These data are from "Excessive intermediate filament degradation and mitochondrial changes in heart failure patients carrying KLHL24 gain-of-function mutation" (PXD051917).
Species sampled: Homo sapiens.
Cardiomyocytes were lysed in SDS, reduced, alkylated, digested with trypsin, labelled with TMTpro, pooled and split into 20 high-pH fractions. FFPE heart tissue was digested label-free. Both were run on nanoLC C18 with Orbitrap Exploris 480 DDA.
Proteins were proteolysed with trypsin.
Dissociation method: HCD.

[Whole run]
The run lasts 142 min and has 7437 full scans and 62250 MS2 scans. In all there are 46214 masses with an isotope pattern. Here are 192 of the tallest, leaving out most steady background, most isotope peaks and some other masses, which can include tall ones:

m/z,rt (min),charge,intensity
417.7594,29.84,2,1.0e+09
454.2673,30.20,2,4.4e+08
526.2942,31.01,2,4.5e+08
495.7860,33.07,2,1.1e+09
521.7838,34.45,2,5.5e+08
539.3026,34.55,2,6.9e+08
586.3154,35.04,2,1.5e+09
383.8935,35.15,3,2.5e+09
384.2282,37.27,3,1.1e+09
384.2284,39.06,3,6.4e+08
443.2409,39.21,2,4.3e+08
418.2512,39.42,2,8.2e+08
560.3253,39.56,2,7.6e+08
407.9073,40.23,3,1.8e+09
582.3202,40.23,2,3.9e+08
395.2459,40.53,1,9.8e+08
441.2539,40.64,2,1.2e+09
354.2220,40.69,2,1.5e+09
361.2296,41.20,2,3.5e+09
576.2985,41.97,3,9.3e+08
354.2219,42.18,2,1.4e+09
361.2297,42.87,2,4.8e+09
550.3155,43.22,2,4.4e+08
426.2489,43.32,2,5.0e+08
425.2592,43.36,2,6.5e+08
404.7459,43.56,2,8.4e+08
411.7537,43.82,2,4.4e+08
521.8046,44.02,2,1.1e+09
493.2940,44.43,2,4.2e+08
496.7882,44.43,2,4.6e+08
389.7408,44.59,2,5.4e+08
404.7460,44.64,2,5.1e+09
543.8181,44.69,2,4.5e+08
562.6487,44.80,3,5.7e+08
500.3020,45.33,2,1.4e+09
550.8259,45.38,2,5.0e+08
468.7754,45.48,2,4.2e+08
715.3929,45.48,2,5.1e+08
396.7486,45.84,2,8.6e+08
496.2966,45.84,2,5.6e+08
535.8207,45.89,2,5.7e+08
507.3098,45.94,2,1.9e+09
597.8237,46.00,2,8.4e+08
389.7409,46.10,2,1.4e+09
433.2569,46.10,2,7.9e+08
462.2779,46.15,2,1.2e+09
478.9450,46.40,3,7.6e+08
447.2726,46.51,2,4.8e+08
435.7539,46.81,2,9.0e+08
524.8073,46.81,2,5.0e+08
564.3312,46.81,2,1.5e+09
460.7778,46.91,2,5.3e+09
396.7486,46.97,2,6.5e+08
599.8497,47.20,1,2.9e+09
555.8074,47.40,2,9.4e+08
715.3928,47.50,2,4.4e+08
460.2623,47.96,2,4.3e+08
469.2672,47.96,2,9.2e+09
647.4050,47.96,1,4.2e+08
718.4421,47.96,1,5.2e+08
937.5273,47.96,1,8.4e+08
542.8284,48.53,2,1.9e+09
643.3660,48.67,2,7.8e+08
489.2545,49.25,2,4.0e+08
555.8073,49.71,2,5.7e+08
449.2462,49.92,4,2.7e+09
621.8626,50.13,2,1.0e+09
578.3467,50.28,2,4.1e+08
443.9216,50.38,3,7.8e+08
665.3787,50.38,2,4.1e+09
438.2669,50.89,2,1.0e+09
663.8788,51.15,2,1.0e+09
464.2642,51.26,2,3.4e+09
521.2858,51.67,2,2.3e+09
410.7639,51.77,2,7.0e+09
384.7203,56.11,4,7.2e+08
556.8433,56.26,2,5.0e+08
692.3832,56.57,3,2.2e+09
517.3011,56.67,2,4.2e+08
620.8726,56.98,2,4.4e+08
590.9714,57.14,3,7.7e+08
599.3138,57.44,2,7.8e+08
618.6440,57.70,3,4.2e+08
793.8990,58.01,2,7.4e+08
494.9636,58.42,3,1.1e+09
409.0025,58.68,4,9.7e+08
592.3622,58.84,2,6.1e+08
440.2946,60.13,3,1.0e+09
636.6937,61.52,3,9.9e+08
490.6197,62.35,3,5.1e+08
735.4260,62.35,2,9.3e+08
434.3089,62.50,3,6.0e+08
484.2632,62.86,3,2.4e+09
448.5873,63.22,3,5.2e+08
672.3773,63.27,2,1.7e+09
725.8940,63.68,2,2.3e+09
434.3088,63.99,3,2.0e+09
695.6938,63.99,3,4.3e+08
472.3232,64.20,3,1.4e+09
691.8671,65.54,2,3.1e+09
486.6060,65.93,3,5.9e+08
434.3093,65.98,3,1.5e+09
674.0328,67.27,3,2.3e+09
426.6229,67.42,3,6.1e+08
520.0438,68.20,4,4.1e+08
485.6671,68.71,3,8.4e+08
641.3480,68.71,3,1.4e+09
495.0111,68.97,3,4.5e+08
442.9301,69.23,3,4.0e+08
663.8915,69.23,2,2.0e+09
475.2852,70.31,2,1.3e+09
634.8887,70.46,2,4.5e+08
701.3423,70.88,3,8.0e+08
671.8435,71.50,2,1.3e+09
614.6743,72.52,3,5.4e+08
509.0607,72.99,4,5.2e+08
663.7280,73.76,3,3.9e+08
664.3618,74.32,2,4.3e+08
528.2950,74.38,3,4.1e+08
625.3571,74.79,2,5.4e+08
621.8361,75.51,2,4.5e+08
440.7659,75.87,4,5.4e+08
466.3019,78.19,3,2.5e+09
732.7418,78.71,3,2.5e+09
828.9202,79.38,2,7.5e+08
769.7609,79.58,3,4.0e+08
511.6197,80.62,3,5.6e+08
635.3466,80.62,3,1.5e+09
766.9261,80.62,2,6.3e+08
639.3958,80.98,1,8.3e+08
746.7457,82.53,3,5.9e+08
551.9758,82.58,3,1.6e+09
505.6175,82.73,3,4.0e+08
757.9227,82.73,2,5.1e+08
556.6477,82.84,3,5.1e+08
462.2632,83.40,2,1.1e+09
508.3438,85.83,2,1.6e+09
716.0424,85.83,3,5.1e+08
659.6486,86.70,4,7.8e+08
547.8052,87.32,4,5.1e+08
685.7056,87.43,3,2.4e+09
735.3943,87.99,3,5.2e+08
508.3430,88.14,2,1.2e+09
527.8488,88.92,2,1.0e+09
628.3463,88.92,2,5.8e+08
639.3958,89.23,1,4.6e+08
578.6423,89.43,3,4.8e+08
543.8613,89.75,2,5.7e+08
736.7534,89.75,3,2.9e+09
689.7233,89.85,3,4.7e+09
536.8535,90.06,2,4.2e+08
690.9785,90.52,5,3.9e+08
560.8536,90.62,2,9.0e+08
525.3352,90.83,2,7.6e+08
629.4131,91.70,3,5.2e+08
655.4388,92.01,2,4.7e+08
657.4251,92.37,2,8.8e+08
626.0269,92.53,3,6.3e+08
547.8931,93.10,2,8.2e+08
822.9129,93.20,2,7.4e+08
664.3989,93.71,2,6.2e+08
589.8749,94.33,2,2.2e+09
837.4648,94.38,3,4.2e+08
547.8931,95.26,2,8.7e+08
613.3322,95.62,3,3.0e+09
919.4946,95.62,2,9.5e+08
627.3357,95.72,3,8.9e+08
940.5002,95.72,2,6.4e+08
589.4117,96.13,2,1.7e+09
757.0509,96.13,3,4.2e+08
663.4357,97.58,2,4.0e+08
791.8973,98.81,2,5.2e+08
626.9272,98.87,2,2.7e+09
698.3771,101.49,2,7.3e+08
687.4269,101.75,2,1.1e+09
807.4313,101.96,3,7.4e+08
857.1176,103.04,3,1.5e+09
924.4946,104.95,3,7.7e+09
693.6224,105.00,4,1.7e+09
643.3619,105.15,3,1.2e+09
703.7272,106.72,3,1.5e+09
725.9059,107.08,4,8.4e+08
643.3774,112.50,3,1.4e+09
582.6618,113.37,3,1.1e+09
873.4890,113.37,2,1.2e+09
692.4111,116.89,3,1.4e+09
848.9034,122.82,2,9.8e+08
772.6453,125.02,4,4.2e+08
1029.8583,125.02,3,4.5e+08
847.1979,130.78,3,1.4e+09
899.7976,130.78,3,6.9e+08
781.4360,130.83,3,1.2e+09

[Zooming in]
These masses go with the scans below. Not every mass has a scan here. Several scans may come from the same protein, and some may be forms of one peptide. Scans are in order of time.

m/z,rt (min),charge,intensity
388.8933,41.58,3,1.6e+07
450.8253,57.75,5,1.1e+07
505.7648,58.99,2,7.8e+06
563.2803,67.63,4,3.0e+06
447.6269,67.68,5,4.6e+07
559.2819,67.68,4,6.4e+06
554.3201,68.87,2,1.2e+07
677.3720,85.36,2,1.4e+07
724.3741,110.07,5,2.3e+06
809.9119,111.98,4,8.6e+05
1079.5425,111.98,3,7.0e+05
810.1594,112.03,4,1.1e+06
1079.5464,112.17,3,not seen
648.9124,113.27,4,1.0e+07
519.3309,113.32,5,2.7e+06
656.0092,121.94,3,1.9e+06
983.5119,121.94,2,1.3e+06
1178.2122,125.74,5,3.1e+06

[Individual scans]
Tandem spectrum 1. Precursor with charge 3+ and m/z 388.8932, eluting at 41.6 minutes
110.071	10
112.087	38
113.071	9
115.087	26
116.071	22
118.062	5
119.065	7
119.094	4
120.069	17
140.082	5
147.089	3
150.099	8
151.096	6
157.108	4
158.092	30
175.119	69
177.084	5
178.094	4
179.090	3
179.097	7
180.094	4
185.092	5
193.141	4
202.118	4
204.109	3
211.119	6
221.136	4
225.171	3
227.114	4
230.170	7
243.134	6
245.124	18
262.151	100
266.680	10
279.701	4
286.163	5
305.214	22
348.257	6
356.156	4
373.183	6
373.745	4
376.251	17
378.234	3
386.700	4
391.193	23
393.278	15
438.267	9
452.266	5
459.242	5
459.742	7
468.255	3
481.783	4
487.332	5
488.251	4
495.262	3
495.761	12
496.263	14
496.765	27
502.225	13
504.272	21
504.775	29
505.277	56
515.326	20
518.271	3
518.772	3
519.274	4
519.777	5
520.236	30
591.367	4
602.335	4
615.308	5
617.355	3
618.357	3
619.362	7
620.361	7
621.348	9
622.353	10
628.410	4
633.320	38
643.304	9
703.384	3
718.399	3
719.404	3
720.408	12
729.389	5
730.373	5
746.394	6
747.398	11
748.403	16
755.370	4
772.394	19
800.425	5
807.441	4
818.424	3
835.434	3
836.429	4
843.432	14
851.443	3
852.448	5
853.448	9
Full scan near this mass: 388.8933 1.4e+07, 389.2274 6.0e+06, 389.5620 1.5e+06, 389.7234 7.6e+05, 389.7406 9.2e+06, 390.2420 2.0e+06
Assignments: 175.12 y1 +R, 262.15 y2 +S, 391.19 y3 +E, 520.24 y4 +E, 633.32 y5 +L, 376.25 b1 +(tmtpro)-A, 266.68 b2²⁺ +R, 452.27 b5²⁺ +LEE, 157.11 y1-H2O, 158.09 y1-NH3, 245.12 y2-NH3, 373.18 y3-H2O, 502.23 y4-H2O, 615.31 y5-H2O, 772.39 y6-NH3, 386.70 y6-NH3²⁺, 515.33 b2-NH3, 628.41 b3-NH3, 348.26 a1, 112.09 imm(R-NH3), 305.21 whole tag
Interpretation: (tmtpro)-ARLEESR [very high]

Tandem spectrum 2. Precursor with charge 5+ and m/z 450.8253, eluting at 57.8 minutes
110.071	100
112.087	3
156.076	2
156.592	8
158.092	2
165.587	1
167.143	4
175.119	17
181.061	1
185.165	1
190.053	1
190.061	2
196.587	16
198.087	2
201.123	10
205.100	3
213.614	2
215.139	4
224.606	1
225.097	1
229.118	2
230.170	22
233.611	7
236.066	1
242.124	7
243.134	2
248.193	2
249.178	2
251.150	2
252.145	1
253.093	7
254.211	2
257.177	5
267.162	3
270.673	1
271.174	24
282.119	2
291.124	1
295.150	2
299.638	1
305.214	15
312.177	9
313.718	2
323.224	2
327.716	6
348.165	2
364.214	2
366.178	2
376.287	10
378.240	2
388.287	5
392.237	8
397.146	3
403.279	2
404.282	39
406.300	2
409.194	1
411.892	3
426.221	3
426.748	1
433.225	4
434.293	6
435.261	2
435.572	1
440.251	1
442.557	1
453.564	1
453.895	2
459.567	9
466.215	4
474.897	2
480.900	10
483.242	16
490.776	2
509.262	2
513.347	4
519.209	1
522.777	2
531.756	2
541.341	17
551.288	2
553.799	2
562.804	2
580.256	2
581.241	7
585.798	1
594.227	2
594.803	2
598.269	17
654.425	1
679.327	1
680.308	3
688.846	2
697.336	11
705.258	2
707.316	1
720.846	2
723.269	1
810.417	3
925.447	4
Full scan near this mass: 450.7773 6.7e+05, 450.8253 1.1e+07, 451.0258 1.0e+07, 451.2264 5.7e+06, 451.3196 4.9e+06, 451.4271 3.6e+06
Assignments: 175.12 y1 +R, 312.18 y2 +H, 156.59 y2²⁺, 426.22 y3 +N, 213.61 y3²⁺, 483.24 y4 +G, 242.12 y4²⁺, 598.27 y5 +D, 299.64 y5²⁺, 697.34 y6 +V, 810.42 y7 +I, 925.45 y8 +D, 531.76 y9²⁺ +H, 404.28 b1 +(tmtpro)-V, 541.34 b2 +H, 271.17 b2²⁺, 654.43 b3 +L, 327.72 b3²⁺, 392.24 b4²⁺ +E, 522.78 b6²⁺ +NM(ox), 551.29 b7²⁺ +G, 594.80 b8²⁺ +S, 442.56 b9³⁺ +H, 720.85 b10²⁺ +D, 480.90 b10³⁺, 158.09 y1-NH3, 295.15 y2-NH3, 409.19 y3-NH3, 205.10 y3-NH3²⁺, 466.22 y4-NH3, 233.61 y4-NH3²⁺, 580.26 y5-H2O, 581.24 y5-NH3, 291.12 y5-NH3²⁺, 679.33 y6-H2O, 680.31 y6-NH3, 440.25 b5-H2O²⁺, 585.80 b8-H2O²⁺, 376.29 a1, 513.35 a2, 201.12 internal-DI-CO, 215.14 internal-LE-CO, 225.10 internal-SH, 229.12 internal-DI, 243.13 internal-LE, 251.15 internal-HL, 253.09 internal-HD, 282.12 internal-GSH, 366.18 internal-HDI, 397.15 internal-GSHD, 110.07 imm(H), 112.09 imm(R-NH3), 305.21 whole tag
Interpretation: (tmtpro)-VHLENM(ox)GSHDIVDGNHR [very high]

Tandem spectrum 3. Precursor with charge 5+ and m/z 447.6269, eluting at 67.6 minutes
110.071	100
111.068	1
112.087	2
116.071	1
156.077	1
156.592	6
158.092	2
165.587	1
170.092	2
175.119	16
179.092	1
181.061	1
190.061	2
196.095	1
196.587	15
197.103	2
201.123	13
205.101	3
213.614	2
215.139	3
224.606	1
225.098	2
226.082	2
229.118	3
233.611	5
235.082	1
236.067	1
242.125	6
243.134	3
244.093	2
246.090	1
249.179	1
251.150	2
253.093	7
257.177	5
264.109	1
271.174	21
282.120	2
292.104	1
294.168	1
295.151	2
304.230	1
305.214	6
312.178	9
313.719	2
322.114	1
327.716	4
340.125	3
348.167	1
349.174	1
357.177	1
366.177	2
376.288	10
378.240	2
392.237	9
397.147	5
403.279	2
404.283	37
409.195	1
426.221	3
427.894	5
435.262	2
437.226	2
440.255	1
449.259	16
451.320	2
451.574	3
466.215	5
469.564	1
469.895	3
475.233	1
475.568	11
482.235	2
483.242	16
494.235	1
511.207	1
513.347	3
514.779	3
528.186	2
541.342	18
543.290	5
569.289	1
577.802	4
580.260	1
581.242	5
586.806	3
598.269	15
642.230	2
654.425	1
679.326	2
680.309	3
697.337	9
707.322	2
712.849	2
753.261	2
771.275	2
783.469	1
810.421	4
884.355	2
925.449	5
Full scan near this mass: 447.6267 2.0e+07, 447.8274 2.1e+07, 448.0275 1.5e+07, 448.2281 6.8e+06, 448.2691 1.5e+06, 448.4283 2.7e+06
Relative to scan 2, the neutral mass is about 15.99 Da lighter. The peaks in common include that scan's y3, y3²⁺, y4, y4²⁺, y5, y6, y7 and y8. Moved by the same mass, divided by the ion's charge: that scan's b6²⁺ to 514.78, b7²⁺ to 543.29, b8²⁺ to 586.81, b9³⁺ to 437.23, b10²⁺ to 712.85.
Assignments: 175.12 y1 +R, 312.18 y2 +H, 156.59 y2²⁺, 426.22 y3 +N, 213.61 y3²⁺, 483.24 y4 +G, 242.13 y4²⁺, 598.27 y5 +D, 697.34 y6 +V, 349.17 y6²⁺, 810.42 y7 +I, 925.45 y8 +D, 404.28 b1 +(tmtpro)-V, 541.34 b2 +H, 271.17 b2²⁺, 654.43 b3 +L, 327.72 b3²⁺, 783.47 b4 +E, 392.24 b4²⁺, 449.26 b5²⁺ +N, 514.78 b6²⁺ +M, 543.29 b7²⁺ +G, 586.81 b8²⁺ +S, 437.23 b9³⁺ +H, 712.85 b10²⁺ +D, 475.57 b10³⁺, 158.09 y1-NH3, 294.17 y2-H2O, 295.15 y2-NH3, 409.20 y3-NH3, 205.10 y3-NH3²⁺, 466.22 y4-NH3, 233.61 y4-NH3²⁺, 580.26 y5-H2O, 581.24 y5-NH3, 679.33 y6-H2O, 680.31 y6-NH3, 440.26 b5-H2O²⁺, 577.80 b8-H2O²⁺, 376.29 a1, 513.35 a2, 197.10 internal-SH-CO, 201.12 internal-DI-CO, 215.14 internal-LE-CO, 225.10 internal-SH, 226.08 internal-EN-H2O, 229.12 internal-DI, 243.13 internal-LE, 244.09 internal-EN, 246.09 internal-NM, 251.15 internal-HL, 253.09 internal-HD, 264.11 internal-GSH-H2O, 282.12 internal-GSH, 322.11 internal-SHD-H2O, 340.13 internal-SHD, 357.18 internal-LEN, 366.18 internal-HDI, 397.15 internal-GSHD, 494.24 internal-HLEN, 110.07 imm(H), 112.09 imm(R-NH3), 305.21 whole tag
Interpretation: (tmtpro)-VHLENMGSHDIVDGNHR [very high]

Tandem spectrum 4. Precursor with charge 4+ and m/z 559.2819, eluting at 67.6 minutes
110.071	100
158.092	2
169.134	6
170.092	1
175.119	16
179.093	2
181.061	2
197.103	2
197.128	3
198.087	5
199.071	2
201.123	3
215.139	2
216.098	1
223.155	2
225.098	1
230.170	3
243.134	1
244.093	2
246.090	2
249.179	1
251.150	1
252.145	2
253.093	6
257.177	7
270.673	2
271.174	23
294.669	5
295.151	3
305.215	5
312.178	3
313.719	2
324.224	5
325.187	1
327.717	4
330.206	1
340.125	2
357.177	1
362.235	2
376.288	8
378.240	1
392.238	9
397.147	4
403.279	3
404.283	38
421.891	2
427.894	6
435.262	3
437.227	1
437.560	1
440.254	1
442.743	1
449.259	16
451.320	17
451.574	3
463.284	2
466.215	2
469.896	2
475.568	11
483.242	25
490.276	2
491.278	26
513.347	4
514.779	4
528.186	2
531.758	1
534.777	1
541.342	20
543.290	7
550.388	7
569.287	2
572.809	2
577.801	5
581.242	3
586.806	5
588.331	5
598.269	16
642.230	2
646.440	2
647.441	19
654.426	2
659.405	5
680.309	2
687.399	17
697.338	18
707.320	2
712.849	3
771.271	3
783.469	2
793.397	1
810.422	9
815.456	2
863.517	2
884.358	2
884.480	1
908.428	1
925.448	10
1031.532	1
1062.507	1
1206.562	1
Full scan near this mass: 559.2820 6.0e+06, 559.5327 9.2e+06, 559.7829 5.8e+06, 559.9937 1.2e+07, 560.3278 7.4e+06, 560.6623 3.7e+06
The same neutral mass as scan 3, at another charge and at about the same time. The peaks in common include that scan's b10³⁺, y1, y2, y4, y5, y6, y7 and y8.
Assignments: 175.12 y1 +R, 312.18 y2 +H, 483.24 y4 +GN, 598.27 y5 +D, 697.34 y6 +V, 810.42 y7 +I, 925.45 y8 +D, 1062.51 y9 +H, 531.76 y9²⁺, 1206.56 y11 +GS, 404.28 b1 +(tmtpro)-V, 541.34 b2 +H, 271.17 b2²⁺, 654.43 b3 +L, 327.72 b3²⁺, 783.47 b4 +E, 392.24 b4²⁺, 449.26 b5²⁺ +N, 514.78 b6²⁺ +M, 543.29 b7²⁺ +G, 586.81 b8²⁺ +S, 437.23 b9³⁺ +H, 712.85 b10²⁺ +D, 475.57 b10³⁺, 158.09 y1-NH3, 295.15 y2-NH3, 466.22 y4-NH3, 581.24 y5-NH3, 680.31 y6-NH3, 793.40 y7-NH3, 908.43 y8-NH3, 440.25 b5-H2O²⁺, 534.78 b7-NH3²⁺, 577.80 b8-H2O²⁺, 376.29 a1, 513.35 a2, 197.10 internal-SH-CO, 215.14 internal-LE-CO, 216.10 internal-EN-CO, 223.16 internal-HL-CO, 225.10 internal-SH, 243.13 internal-LE, 244.09 internal-EN, 246.09 internal-NM, 251.15 internal-HL, 253.09 internal-HD, 340.13 internal-SHD, 357.18 internal-LEN, 397.15 internal-GSHD, 110.07 imm(H), 305.22 whole tag, 437.56 b9³⁺ 13C
Interpretation: (tmtpro)-VHLENMGSHDIVDGNHR [very high]
Likely co-fragmented peptide: (tmtpro)-GEPVQSEPVK(tmtpro) (3+, m/z 559.99): 451.32 y1, 491.28 b2, 550.39 y2, 588.33 b3, 647.44 y3, 687.40 b4, 815.46 b5, 863.52 y5, 1031.53 b7

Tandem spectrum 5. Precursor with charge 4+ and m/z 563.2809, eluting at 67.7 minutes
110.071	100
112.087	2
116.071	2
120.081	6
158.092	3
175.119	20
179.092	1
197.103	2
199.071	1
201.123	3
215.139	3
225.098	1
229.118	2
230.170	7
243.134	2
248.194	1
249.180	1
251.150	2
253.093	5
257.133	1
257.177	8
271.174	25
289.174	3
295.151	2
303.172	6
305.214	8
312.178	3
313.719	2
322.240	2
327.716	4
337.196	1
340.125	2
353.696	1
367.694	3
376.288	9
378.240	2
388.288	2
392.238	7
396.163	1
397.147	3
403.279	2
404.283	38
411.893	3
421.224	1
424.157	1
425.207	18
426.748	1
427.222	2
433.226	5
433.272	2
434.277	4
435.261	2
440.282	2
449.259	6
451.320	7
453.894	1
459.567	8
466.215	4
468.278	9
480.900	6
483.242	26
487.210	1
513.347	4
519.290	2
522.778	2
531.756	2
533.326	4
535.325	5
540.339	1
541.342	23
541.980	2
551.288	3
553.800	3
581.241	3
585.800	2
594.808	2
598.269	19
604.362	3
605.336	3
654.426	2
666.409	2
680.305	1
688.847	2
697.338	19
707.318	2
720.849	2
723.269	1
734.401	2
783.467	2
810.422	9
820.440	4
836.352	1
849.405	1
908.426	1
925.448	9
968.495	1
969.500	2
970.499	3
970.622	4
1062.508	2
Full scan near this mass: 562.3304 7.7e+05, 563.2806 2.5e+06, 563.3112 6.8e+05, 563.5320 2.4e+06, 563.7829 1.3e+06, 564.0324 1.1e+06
The same neutral mass as scan 2, in a different charge state, but 10 min later. Shared peaks include that scan's y1, y2, y4, y5, y6, y7, y8 and y9²⁺.
Assignments: 175.12 y1 +R, 312.18 y2 +H, 483.24 y4 +GN, 598.27 y5 +D, 697.34 y6 +V, 810.42 y7 +I, 925.45 y8 +D, 1062.51 y9 +H, 531.76 y9²⁺, 404.28 b1 +(tmtpro)-V, 541.34 b2 +H, 271.17 b2²⁺, 654.43 b3 +L, 327.72 b3²⁺, 783.47 b4 +E, 392.24 b4²⁺, 449.26 b5²⁺ +N, 522.78 b6²⁺ +M(ox), 551.29 b7²⁺ +G, 594.81 b8²⁺ +S, 720.85 b10²⁺ +HD, 480.90 b10³⁺, 158.09 y1-NH3, 295.15 y2-NH3, 466.22 y4-NH3, 581.24 y5-NH3, 680.31 y6-NH3, 908.43 y8-NH3, 585.80 b8-H2O²⁺, 376.29 a1, 513.35 a2, 197.10 internal-SH-CO, 201.12 internal-DI-CO, 215.14 internal-LE-CO, 225.10 internal-SH, 229.12 internal-DI, 243.13 internal-LE, 251.15 internal-HL, 253.09 internal-HD, 340.13 internal-SHD, 397.15 internal-GSHD, 424.16 internal-DGNH, 110.07 imm(H), 112.09 imm(R-NH3), 305.21 whole tag
Interpretation: (tmtpro)-VHLENM(ox)GSHDIVDGNHR [very high]

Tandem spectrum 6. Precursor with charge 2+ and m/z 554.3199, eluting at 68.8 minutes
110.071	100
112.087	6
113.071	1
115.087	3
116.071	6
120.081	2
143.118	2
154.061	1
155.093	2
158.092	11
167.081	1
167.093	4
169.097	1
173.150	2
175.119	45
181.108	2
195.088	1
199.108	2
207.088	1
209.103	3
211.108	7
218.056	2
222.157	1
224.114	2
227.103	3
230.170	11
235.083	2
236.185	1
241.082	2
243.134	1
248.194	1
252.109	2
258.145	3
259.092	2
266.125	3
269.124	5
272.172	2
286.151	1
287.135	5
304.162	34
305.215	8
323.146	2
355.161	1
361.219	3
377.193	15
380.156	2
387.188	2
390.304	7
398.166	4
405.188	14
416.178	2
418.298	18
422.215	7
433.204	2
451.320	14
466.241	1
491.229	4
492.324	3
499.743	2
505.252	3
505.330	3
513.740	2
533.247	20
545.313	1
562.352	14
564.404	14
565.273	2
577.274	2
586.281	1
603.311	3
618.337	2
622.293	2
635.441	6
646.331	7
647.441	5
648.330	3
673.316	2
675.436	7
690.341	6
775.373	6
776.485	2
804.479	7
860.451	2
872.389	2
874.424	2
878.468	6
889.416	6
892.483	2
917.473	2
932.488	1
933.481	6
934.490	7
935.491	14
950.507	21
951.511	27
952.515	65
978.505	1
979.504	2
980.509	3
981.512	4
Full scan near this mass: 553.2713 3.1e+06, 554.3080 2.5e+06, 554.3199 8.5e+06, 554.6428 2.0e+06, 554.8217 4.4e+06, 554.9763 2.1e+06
Assignments: 175.12 y1 +R, 304.16 y2 +E, 433.20 y3 +E, 603.31 y5 +GI, 690.34 y6 +S, 418.30 b1 +(tmtpro)-L, 505.33 b2 +S, 562.35 b3 +G, 675.44 b4 +I, 804.48 b5 +E, 158.09 y1-NH3, 286.15 y2-H2O, 287.14 y2-NH3, 416.18 y3-NH3, 586.28 y5-NH3, 673.32 y6-NH3, 390.30 a1, 647.44 a4, 776.49 a5, 545.31 parent-H2O²⁺, 258.15 internal-SGI, 387.19 internal-SGIE, 112.09 imm(R-NH3), 305.22 whole tag
Interpretation: (tmtpro)-LSGIEER [very high]

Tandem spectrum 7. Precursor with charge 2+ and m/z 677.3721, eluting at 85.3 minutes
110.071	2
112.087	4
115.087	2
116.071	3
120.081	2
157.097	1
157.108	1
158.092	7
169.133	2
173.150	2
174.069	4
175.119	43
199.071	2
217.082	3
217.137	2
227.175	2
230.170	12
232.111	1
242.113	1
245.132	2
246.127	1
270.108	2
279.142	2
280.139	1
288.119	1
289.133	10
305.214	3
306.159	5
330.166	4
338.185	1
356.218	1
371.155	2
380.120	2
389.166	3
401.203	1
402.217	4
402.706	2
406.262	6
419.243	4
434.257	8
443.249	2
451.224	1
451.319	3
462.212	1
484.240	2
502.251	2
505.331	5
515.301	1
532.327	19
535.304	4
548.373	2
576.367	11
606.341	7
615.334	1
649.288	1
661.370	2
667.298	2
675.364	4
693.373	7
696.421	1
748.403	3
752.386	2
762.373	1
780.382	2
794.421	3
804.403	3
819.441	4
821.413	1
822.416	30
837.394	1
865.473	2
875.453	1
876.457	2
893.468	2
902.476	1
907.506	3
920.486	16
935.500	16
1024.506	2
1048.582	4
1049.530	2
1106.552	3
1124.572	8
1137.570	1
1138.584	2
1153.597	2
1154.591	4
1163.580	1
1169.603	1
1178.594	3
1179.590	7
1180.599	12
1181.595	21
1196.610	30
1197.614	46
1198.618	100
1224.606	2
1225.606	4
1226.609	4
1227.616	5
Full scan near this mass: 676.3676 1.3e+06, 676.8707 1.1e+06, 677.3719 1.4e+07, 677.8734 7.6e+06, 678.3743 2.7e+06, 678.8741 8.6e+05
Assignments: 175.12 y1 +R, 306.16 y2 +M, 419.24 y3 +L, 532.33 y4 +L, 661.37 y5 +E, 748.40 y6 +S, 819.44 y7 +A, 920.49 y8 +T, 434.26 b1 +(tmtpro)-E, 535.30 b2 +T, 606.34 b3 +A, 693.37 b4 +S, 822.42 b5 +E, 935.50 b6 +L, 1048.58 b7 +L, 157.11 y1-H2O, 158.09 y1-NH3, 289.13 y2-NH3, 402.22 y3-NH3, 515.30 y4-NH3, 902.48 y8-H2O, 675.36 b4-H2O, 804.40 b5-H2O, 406.26 a1, 794.42 a5, 907.51 a6, 270.11 internal-ASE-H2O, 288.12 internal-ASE, 330.17 internal-SEL, 356.22 internal-ELL, 389.17 internal-TASE, 401.20 internal-ASEL, 443.25 internal-SELL, 112.09 imm(R-NH3), 305.21 whole tag
Interpretation: (tmtpro)-ETASELLMR [very high]

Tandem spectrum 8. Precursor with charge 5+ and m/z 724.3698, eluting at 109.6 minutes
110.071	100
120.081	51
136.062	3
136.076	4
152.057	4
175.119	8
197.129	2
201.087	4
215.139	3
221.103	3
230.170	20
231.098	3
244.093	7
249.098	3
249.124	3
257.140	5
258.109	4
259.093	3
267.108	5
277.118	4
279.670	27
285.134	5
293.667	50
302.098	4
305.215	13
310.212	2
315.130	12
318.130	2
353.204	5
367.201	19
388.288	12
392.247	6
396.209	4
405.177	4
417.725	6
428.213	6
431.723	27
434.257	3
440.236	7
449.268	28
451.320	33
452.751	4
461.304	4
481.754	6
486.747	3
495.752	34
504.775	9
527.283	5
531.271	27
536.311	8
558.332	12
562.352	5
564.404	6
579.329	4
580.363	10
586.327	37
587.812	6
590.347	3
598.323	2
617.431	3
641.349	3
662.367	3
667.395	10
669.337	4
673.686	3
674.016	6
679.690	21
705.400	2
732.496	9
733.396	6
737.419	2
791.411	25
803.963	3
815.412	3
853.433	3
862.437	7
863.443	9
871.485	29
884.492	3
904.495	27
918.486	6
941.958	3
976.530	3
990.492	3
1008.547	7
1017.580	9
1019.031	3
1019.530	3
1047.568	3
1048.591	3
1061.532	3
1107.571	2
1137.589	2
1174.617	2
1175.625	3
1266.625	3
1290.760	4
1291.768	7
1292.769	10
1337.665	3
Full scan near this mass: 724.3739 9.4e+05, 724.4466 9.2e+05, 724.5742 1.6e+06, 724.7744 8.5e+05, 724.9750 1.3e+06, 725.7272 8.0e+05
Assignments: 451.32 y1 +K(tmtpro), 580.36 y2 +E, 667.40 y3 +S, 871.49 y5 +FG, 1008.55 y6 +H, 504.78 y6²⁺, 1137.59 y7 +E, 1266.63 y8 +E, 1337.67 y9 +A, 669.34 y9²⁺, 815.41 y16³⁺, 392.25 b1 +(tmtpro)-S, 449.27 b2 +G, 586.33 b3 +H, 293.67 b3²⁺, 733.40 b4 +F, 367.20 b4²⁺, 862.44 b5 +E, 431.72 b5²⁺, 990.49 b6 +Q, 495.75 b6²⁺, 1061.53 b7 +A, 531.27 b7²⁺, 1174.62 b8 +I, 587.81 b8²⁺, 803.96 b9²⁺ +K(tmtpro), 536.31 b9³⁺, 579.33 b10³⁺ +E, 641.35 b12³⁺ +GE, 1019.03 b13²⁺ +D, 679.69 b13³⁺, 562.35 y2-H2O, 486.75 b6-H2O²⁺, 558.33 a3, 705.40 a4, 201.09 internal-AE, 231.10 internal-EE-CO, 249.10 internal-EH-H2O, 249.12 internal-FE-CO, 257.14 internal-HF-CO, 258.11 internal-EQ, 259.09 internal-EE, 267.11 internal-EH, 277.12 internal-FE, 285.13 internal-HF, 302.10 internal-GED, 405.18 internal-FEQ, 617.43 internal-AIK(tmtpro), 110.07 imm(H), 120.08 imm(F), 305.22 whole tag, 1019.53 b13²⁺ 13C, 1175.63 b8 13C
Interpretation: (tmtpro)-SGHFEQAIK(tmtpro)EGEDMIAEEHFGSEK(tmtpro) [very high]

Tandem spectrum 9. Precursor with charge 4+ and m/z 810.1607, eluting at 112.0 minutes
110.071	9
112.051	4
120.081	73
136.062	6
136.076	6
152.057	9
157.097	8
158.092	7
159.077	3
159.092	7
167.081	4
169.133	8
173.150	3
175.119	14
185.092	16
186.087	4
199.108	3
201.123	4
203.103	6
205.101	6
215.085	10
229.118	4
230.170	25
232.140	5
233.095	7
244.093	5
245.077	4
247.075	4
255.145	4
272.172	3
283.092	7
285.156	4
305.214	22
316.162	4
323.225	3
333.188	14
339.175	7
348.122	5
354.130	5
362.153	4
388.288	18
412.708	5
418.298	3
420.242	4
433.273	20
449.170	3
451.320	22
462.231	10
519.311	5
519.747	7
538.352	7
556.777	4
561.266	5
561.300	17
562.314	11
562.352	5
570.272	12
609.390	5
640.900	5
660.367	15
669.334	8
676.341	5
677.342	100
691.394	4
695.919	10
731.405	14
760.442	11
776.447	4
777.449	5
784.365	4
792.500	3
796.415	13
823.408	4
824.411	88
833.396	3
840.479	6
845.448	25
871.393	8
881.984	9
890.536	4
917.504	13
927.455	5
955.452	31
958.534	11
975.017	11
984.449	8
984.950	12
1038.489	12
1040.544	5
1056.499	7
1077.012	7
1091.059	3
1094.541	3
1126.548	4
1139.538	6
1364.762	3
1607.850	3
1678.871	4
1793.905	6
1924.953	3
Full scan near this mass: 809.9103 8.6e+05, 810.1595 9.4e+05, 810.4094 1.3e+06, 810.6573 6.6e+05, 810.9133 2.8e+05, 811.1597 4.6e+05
Assignments: 175.12 y1 +R, 232.14 y2 +G, 333.19 y3 +T, 462.23 y4 +E, 561.30 y5 +V, 660.37 y6 +V, 731.41 y7 +A, 845.45 y8 +N, 958.53 y9 +I, 695.92 y10²⁺ +K(tmtpro), 760.44 y11²⁺ +E, 881.98 y13²⁺ +NE, 917.50 y14²⁺ +A, 975.02 y15²⁺ +D, 1040.54 y16²⁺ +M, 1091.06 y17²⁺ +T, 433.27 b1 +(tmtpro)-Q, 562.31 b2 +E, 677.34 b3 +D, 824.41 b4 +F, 955.45 b5 +M, 1056.50 b6 +T, 158.09 y1-NH3, 316.16 y3-NH3, 1038.49 b6-H2O, 1139.54 b7-H2O, 796.42 a4, 927.46 a5, 159.08 internal-TG, 185.09 internal-TT-H2O, 186.09 internal-AN, 201.12 internal-VE-CO, 203.10 internal-TT, 205.10 internal-MT-CO, 215.09 internal-MT-H2O, 229.12 internal-VE, 233.10 internal-MT, 244.09 internal-NE, 245.08 internal-ED, 247.08 internal-MD, 285.16 internal-NAV, 348.12 internal-TMD, 449.17 internal-TTMD, 562.35 internal-EK(tmtpro), 691.39 internal-EEK(tmtpro), 120.08 imm(F), 305.21 whole tag
Interpretation: (tmtpro)-QEDFMTTMDANEEK(tmtpro)INAVVETGR at M+1 [very high]

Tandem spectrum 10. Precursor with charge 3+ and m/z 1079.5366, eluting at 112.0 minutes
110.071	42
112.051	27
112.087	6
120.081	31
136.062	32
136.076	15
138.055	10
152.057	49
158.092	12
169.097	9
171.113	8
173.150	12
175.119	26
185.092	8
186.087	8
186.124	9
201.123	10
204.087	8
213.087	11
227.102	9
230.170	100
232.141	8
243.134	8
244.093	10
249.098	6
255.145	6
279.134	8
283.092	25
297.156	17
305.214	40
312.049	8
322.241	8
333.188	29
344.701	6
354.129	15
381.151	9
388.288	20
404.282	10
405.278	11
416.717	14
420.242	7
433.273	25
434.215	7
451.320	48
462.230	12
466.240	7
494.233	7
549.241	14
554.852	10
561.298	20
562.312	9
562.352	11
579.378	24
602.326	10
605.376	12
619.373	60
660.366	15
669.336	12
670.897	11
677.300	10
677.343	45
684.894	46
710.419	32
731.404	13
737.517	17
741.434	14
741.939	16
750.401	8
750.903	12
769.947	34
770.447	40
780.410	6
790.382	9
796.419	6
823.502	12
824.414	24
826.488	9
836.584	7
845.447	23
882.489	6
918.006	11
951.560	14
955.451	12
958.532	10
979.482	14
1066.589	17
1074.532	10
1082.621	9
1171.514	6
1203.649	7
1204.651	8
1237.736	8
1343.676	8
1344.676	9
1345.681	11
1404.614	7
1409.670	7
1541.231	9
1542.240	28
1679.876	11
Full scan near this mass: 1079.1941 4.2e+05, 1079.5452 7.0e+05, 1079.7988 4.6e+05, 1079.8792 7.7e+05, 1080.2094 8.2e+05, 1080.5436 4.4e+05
Assignments: 175.12 y1 +R, 232.14 y2 +G, 333.19 y3 +T, 462.23 y4 +E, 561.30 y5 +V, 660.37 y6 +V, 731.40 y7 +A, 845.45 y8 +N, 958.53 y9 +I, 433.27 b1 +(tmtpro)-Q, 562.31 b2 +E, 677.34 b3 +D, 824.41 b4 +F, 955.45 b5 +M, 158.09 y1-NH3, 405.28 a1, 796.42 a4, 112.09 imm(R-NH3), 120.08 imm(F), 305.21 whole tag
Interpretation: (tmtpro)-QEDFMTTMDANEEK(tmtpro)INAVVETGR [very high]

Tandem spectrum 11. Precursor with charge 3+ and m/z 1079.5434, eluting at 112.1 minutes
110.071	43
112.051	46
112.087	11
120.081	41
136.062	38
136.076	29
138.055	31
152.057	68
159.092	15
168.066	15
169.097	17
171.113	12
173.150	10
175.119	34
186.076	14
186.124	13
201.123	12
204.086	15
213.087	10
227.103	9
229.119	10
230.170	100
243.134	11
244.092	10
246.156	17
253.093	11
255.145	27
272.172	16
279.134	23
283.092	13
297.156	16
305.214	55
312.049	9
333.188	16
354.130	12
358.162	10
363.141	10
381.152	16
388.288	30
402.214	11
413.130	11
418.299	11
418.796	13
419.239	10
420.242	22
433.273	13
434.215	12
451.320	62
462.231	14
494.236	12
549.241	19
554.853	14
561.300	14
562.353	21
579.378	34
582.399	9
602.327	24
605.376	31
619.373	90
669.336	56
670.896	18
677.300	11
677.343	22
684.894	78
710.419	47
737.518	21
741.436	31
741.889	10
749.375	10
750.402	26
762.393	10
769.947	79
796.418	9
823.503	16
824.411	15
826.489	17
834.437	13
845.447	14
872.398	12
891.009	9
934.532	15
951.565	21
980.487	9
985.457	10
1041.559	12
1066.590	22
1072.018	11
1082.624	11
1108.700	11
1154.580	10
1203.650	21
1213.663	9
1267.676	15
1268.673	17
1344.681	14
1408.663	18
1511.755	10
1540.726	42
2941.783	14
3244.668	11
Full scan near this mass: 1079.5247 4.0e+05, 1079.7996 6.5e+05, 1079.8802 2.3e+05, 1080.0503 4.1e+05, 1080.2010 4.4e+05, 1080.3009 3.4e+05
Same precursor as scan 10 and at about the same time. Recurring here: scan 10's b1, b3, b4, y1, y3, y4, y5 and y8.
Assignments: 175.12 y1 +R, 333.19 y3 +TG, 462.23 y4 +E, 561.30 y5 +V, 845.45 y8 +NAV, 433.27 b1 +(tmtpro)-Q, 677.34 b3 +ED, 824.41 b4 +F, 796.42 a4, 112.09 imm(R-NH3), 120.08 imm(F), 305.21 whole tag
Interpretation: (tmtpro)-QEDFMTTMDANEEK(tmtpro)INAVVETGR [high]

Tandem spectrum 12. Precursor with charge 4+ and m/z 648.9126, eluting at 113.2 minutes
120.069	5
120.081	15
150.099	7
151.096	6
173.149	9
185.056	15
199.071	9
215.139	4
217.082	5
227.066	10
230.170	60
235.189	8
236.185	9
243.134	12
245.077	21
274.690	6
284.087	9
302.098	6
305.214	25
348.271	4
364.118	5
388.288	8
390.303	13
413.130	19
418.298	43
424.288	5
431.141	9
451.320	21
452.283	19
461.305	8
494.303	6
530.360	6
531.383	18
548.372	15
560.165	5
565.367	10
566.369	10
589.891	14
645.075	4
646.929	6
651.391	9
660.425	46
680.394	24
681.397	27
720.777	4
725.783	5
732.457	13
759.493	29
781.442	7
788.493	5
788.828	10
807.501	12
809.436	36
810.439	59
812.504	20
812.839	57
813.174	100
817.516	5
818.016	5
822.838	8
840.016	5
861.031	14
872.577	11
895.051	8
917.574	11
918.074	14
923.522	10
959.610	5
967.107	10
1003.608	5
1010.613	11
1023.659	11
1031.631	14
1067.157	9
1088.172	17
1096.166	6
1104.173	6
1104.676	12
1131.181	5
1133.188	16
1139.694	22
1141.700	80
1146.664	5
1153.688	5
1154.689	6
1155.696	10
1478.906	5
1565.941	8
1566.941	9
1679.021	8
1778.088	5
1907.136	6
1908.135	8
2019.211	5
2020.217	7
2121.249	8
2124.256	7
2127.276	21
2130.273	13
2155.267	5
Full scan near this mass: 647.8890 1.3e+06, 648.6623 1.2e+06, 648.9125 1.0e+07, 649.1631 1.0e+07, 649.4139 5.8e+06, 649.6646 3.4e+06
Assignments: 451.32 y1 +K(tmtpro), 589.89 y5²⁺, 817.52 y9²⁺, 861.03 y10²⁺ +S, 917.57 y11²⁺ +L, 967.11 y12²⁺ +V, 645.08 y12³⁺, 1031.63 y13²⁺ +E, 1088.17 y14²⁺ +L, 725.78 y14³⁺, 418.30 b1 +(tmtpro)-L, 531.38 b2 +L, 660.43 b3 +E, 759.49 b4 +V, 872.58 b5 +L, 959.61 b6 +S, 651.39 b9²⁺ +GER, 390.30 a1, 305.21 whole tag, 818.02 y9²⁺ 13C, 918.07 y11²⁺ 13C
Interpretation: (tmtpro)-LLEVLSGERLPK(tmtpro)PTK(tmtpro) [moderate]; or (tmtpro)-LLEVLSGERLPK(tmtpro)TPK(tmtpro) [very low]
The peaks leave doubt about the order of one residue pair.

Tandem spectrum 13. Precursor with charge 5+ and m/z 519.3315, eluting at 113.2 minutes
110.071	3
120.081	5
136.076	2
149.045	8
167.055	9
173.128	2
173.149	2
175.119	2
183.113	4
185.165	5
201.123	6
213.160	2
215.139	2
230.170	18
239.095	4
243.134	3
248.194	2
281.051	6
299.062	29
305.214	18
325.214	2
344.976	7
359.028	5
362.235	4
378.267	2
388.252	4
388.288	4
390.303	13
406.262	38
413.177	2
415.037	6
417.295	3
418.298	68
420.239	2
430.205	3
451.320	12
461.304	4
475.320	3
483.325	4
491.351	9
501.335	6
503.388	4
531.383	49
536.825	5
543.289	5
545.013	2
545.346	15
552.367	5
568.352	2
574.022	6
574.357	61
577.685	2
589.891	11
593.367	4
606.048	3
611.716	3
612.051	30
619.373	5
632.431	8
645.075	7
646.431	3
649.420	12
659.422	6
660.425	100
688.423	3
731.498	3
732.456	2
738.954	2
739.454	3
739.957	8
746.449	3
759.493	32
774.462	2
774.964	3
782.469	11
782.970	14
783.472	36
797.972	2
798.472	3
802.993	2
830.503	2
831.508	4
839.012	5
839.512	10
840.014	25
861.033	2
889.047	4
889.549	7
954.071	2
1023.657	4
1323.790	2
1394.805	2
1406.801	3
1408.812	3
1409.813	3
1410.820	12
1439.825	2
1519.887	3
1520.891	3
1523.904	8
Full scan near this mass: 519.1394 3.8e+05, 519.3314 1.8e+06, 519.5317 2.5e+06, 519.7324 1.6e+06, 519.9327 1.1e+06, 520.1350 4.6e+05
Assignments: 451.32 y1 +K(tmtpro), 552.37 y2 +T, 649.42 y3 +P, 325.21 y3²⁺, 589.89 y5²⁺ +PK(tmtpro), 646.43 y6²⁺ +L, 483.33 y7³⁺ +R, 545.35 y9³⁺ +GE, 861.03 y10²⁺ +S, 574.36 y10³⁺, 612.05 y11³⁺ +L, 645.08 y12³⁺ +V, 418.30 b1 +(tmtpro)-L, 531.38 b2 +L, 660.43 b3 +E, 759.49 b4 +V, 390.30 a1, 503.39 a2, 632.43 a3, 731.50 a4, 173.13 internal-LS-CO, 183.11 internal-LS-H2O, 185.17 internal-VL-CO, 201.12 internal-LS, 213.16 internal-VL, 215.14 internal-LE-CO, 243.13 internal-LE, 430.21 internal-SGER, 305.21 whole tag
Interpretation: (tmtpro)-LLEVLSGERLPK(tmtpro)PTK(tmtpro) [very high]

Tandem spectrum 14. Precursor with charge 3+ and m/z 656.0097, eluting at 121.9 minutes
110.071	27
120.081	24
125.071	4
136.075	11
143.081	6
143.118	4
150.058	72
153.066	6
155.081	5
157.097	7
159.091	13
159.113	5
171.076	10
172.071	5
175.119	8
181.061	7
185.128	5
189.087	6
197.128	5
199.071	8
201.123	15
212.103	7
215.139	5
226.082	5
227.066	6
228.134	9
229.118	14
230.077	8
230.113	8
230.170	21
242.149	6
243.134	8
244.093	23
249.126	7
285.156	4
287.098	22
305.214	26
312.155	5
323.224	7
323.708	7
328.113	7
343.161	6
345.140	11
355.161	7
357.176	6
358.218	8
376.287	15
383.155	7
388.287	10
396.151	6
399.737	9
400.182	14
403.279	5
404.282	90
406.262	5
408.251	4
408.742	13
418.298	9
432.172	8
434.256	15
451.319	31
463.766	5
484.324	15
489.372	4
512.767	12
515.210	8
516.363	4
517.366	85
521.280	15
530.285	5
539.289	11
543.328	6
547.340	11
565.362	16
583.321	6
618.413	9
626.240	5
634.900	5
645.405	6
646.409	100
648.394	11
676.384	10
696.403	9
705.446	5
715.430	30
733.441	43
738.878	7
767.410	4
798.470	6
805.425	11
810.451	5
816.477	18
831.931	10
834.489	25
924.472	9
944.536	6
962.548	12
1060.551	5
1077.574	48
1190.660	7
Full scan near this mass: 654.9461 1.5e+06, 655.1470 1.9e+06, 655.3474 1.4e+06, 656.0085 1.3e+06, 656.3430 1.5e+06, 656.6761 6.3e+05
Assignments: 150.06 y1 +M, 249.13 y2 +V, 404.28 b1 +(tmtpro)-V, 517.37 b2 +I, 646.41 b3 +E, 733.44 b4 +S, 834.49 b5 +T, 962.55 b6 +Q, 1077.57 b7 +D, 1190.66 b8 +L, 715.43 b4-H2O, 816.48 b5-H2O, 944.54 b6-H2O, 1060.55 b7-NH3, 376.29 a1, 489.37 a2, 618.41 a3, 705.45 a4, 157.10 internal-GV, 171.08 internal-ST-H2O, 172.07 internal-GN, 185.13 internal-LA, 189.09 internal-ST, 201.12 internal-DL-CO, 212.10 internal-TQ-H2O, 215.14 internal-IE-CO, 228.13 internal-AGV, 229.12 internal-DL, 230.08 internal-ND, 230.11 internal-TQ, 242.15 internal-LAG, 243.13 internal-IE, 244.09 internal-QD, 285.16 internal-LGN, 287.10 internal-GND, 343.16 internal-NDL, 345.14 internal-TQD, 357.18 internal-QDL, 400.18 internal-DLGN, 432.17 internal-STQD, 305.21 whole tag
Interpretation: (tmtpro)-VIESTQDLGNDLAGVM [very high]

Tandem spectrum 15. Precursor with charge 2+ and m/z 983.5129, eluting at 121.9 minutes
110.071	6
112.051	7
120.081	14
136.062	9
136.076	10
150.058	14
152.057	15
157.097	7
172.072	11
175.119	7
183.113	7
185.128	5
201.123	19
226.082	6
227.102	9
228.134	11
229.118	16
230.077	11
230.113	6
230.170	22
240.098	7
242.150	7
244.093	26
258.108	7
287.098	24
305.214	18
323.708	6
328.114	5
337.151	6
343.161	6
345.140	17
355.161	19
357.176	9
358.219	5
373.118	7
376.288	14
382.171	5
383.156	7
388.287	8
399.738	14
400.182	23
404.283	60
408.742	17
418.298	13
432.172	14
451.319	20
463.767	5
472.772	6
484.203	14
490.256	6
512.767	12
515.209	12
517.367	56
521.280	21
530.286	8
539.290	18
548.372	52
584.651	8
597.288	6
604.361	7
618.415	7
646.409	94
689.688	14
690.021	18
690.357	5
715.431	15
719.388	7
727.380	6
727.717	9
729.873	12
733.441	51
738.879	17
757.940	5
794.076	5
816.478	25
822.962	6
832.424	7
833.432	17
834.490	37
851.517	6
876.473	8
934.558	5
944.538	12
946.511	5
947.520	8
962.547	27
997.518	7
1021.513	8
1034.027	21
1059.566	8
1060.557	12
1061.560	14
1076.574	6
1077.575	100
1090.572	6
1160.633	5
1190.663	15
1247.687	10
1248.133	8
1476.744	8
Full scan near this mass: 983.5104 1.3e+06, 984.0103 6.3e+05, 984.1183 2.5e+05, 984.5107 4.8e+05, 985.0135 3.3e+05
The same neutral mass as scan 14, in a different charge state and at about the same time. Shared peaks include scan 14's b2, b3, b4, b5, b6, b7, b8 and y1.
Assignments: 150.06 y1 +M, 404.28 b1 +(tmtpro)-V, 517.37 b2 +I, 646.41 b3 +E, 733.44 b4 +S, 834.49 b5 +T, 962.55 b6 +Q, 1077.58 b7 +D, 1190.66 b8 +L, 1247.69 b9 +G, 1476.74 b11 +ND, 715.43 b4-H2O, 816.48 b5-H2O, 944.54 b6-H2O, 1059.57 b7-H2O, 1060.56 b7-NH3, 376.29 a1, 618.42 a3, 934.56 a6, 228.13 internal-AGV, 242.15 internal-LAG, 287.10 internal-GND, 343.16 internal-NDL, 345.14 internal-TQD, 357.18 internal-QDL, 400.18 internal-DLGN, 432.17 internal-STQD, 305.21 whole tag, 1061.56 b7-NH3 13C
Interpretation: (tmtpro)-VIESTQDLGNDLAGVM [very high]

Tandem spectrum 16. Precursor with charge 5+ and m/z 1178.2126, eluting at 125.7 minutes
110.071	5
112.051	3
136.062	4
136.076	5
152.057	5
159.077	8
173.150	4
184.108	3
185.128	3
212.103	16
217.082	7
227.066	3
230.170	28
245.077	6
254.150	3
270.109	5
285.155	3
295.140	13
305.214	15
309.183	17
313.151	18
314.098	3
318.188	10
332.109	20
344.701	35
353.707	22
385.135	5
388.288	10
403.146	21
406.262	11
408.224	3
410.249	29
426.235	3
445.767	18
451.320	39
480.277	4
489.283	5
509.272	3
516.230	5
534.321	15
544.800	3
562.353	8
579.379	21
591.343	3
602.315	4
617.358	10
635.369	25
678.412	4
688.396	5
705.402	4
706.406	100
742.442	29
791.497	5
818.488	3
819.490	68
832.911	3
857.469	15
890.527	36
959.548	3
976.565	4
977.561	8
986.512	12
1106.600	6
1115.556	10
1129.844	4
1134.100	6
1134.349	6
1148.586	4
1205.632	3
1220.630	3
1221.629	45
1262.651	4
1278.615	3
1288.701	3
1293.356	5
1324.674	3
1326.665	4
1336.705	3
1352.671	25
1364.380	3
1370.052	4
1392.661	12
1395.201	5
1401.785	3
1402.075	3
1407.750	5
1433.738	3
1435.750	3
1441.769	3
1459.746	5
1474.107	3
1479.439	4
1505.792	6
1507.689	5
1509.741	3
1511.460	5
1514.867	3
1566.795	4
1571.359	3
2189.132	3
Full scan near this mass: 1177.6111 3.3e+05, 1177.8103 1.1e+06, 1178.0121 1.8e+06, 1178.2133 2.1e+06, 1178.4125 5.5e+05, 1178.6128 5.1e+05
Assignments: 451.32 y1 +K(tmtpro), 579.38 y2 +Q, 742.44 y3 +Y, 857.47 y4 +D, 986.51 y5 +E, 1115.56 y6 +E, 1278.62 y7 +Y, 1392.66 y8 +N, 1507.69 y9 +D, 1148.59 y13²⁺, 1326.67 y16²⁺ +ENI, 1395.20 y17²⁺ +H, 1509.74 y19²⁺ +TQ, 1511.46 y30³⁺, 406.26 b1 +(tmtpro)-T, 534.32 b2 +Q, 635.37 b3 +T, 706.41 b4 +A, 819.49 b5 +I, 890.53 b6 +A, 977.56 b7 +S, 1106.60 b8 +E, 1221.63 b9 +D, 1352.67 b10 +M, 562.35 y2-NH3, 617.36 b3-H2O, 688.40 b4-H2O, 959.55 b7-H2O, 678.41 a4, 791.50 a5, 1324.67 a10, 159.08 internal-AS, 184.11 internal-PN-CO, 185.13 internal-AI, 212.10 internal-PN, 217.08 internal-SE, 227.07 internal-ED-H2O, 245.08 internal-ED, 295.14 internal-PNT-H2O, 313.15 internal-PNT, 314.10 internal-SED-H2O, 332.11 internal-SED, 403.15 internal-ASED, 426.24 internal-PNTL, 110.07 imm(H), 136.08 imm(Y), 305.21 whole tag
Interpretation: (tmtpro)-TQTAIASEDMPNTLTEAEK(tmtpro)LLTQHENIK(tmtpro)NEIDNYEEDYQK(tmtpro) at M+3 [high]

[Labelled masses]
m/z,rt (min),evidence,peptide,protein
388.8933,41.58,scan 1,(tmtpro)-ARLEESR,SPTBN1 (or a close relative)
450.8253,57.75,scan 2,(tmtpro)-VHLENM(ox)GSHDIVDGNHR,SPTBN1 (or a close relative)
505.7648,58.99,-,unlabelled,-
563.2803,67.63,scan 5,(tmtpro)-VHLENM(ox)GSHDIVDGNHR,SPTBN1 (or a close relative)
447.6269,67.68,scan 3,(tmtpro)-VHLENMGSHDIVDGNHR,SPTBN1 (or a close relative)
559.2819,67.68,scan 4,(tmtpro)-VHLENMGSHDIVDGNHR,SPTBN1 (or a close relative)
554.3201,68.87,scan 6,(tmtpro)-LSGIEER,SPTBN1
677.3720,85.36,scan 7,(tmtpro)-ETASELLMR,SPTBN1
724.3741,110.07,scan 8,(tmtpro)-SGHFEQAIK(tmtpro)EGEDMIAEEHFGSEK(tmtpro),SPTBN1
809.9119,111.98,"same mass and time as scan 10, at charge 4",(tmtpro)-QEDFMTTMDANEEK(tmtpro)INAVVETGR,SPTBN1
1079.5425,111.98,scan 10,(tmtpro)-QEDFMTTMDANEEK(tmtpro)INAVVETGR,SPTBN1
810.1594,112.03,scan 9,(tmtpro)-QEDFMTTMDANEEK(tmtpro)INAVVETGR at M+1,SPTBN1
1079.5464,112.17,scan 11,(tmtpro)-QEDFMTTMDANEEK(tmtpro)INAVVETGR,SPTBN1
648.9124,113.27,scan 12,(tmtpro)-LLEVLSGERLPK(tmtpro)PTK(tmtpro) (uncertain),"SPTBN1, if the peptide is right"
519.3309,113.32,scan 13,(tmtpro)-LLEVLSGERLPK(tmtpro)PTK(tmtpro),SPTBN1
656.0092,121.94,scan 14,(tmtpro)-VIESTQDLGNDLAGVM,SPTBN1
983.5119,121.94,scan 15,(tmtpro)-VIESTQDLGNDLAGVM,SPTBN1
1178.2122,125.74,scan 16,(tmtpro)-TQTAIASEDMPNTLTEAEK(tmtpro)LLTQHENIK(tmtpro)NEIDNYEEDYQK(tmtpro) at M+3,SPTBN1

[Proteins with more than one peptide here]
- Scans 1, 2, 3, 4, 5, 6, 7, 8, 9, 10, 11, 13, 14, 15 and 16: 9 peptides of Spectrin beta chain, non-erythrocytic 1 (SPTBN1, Q01082). These scans cover residues 91-105, 128-144, 632-638, 691-714, 824-830, 977-992, 1081-1120, 1211-1233 and 1262-1270 of its 2364 residues. 2 of the peptides could also come from a close relative. Scan 12 may belong here too.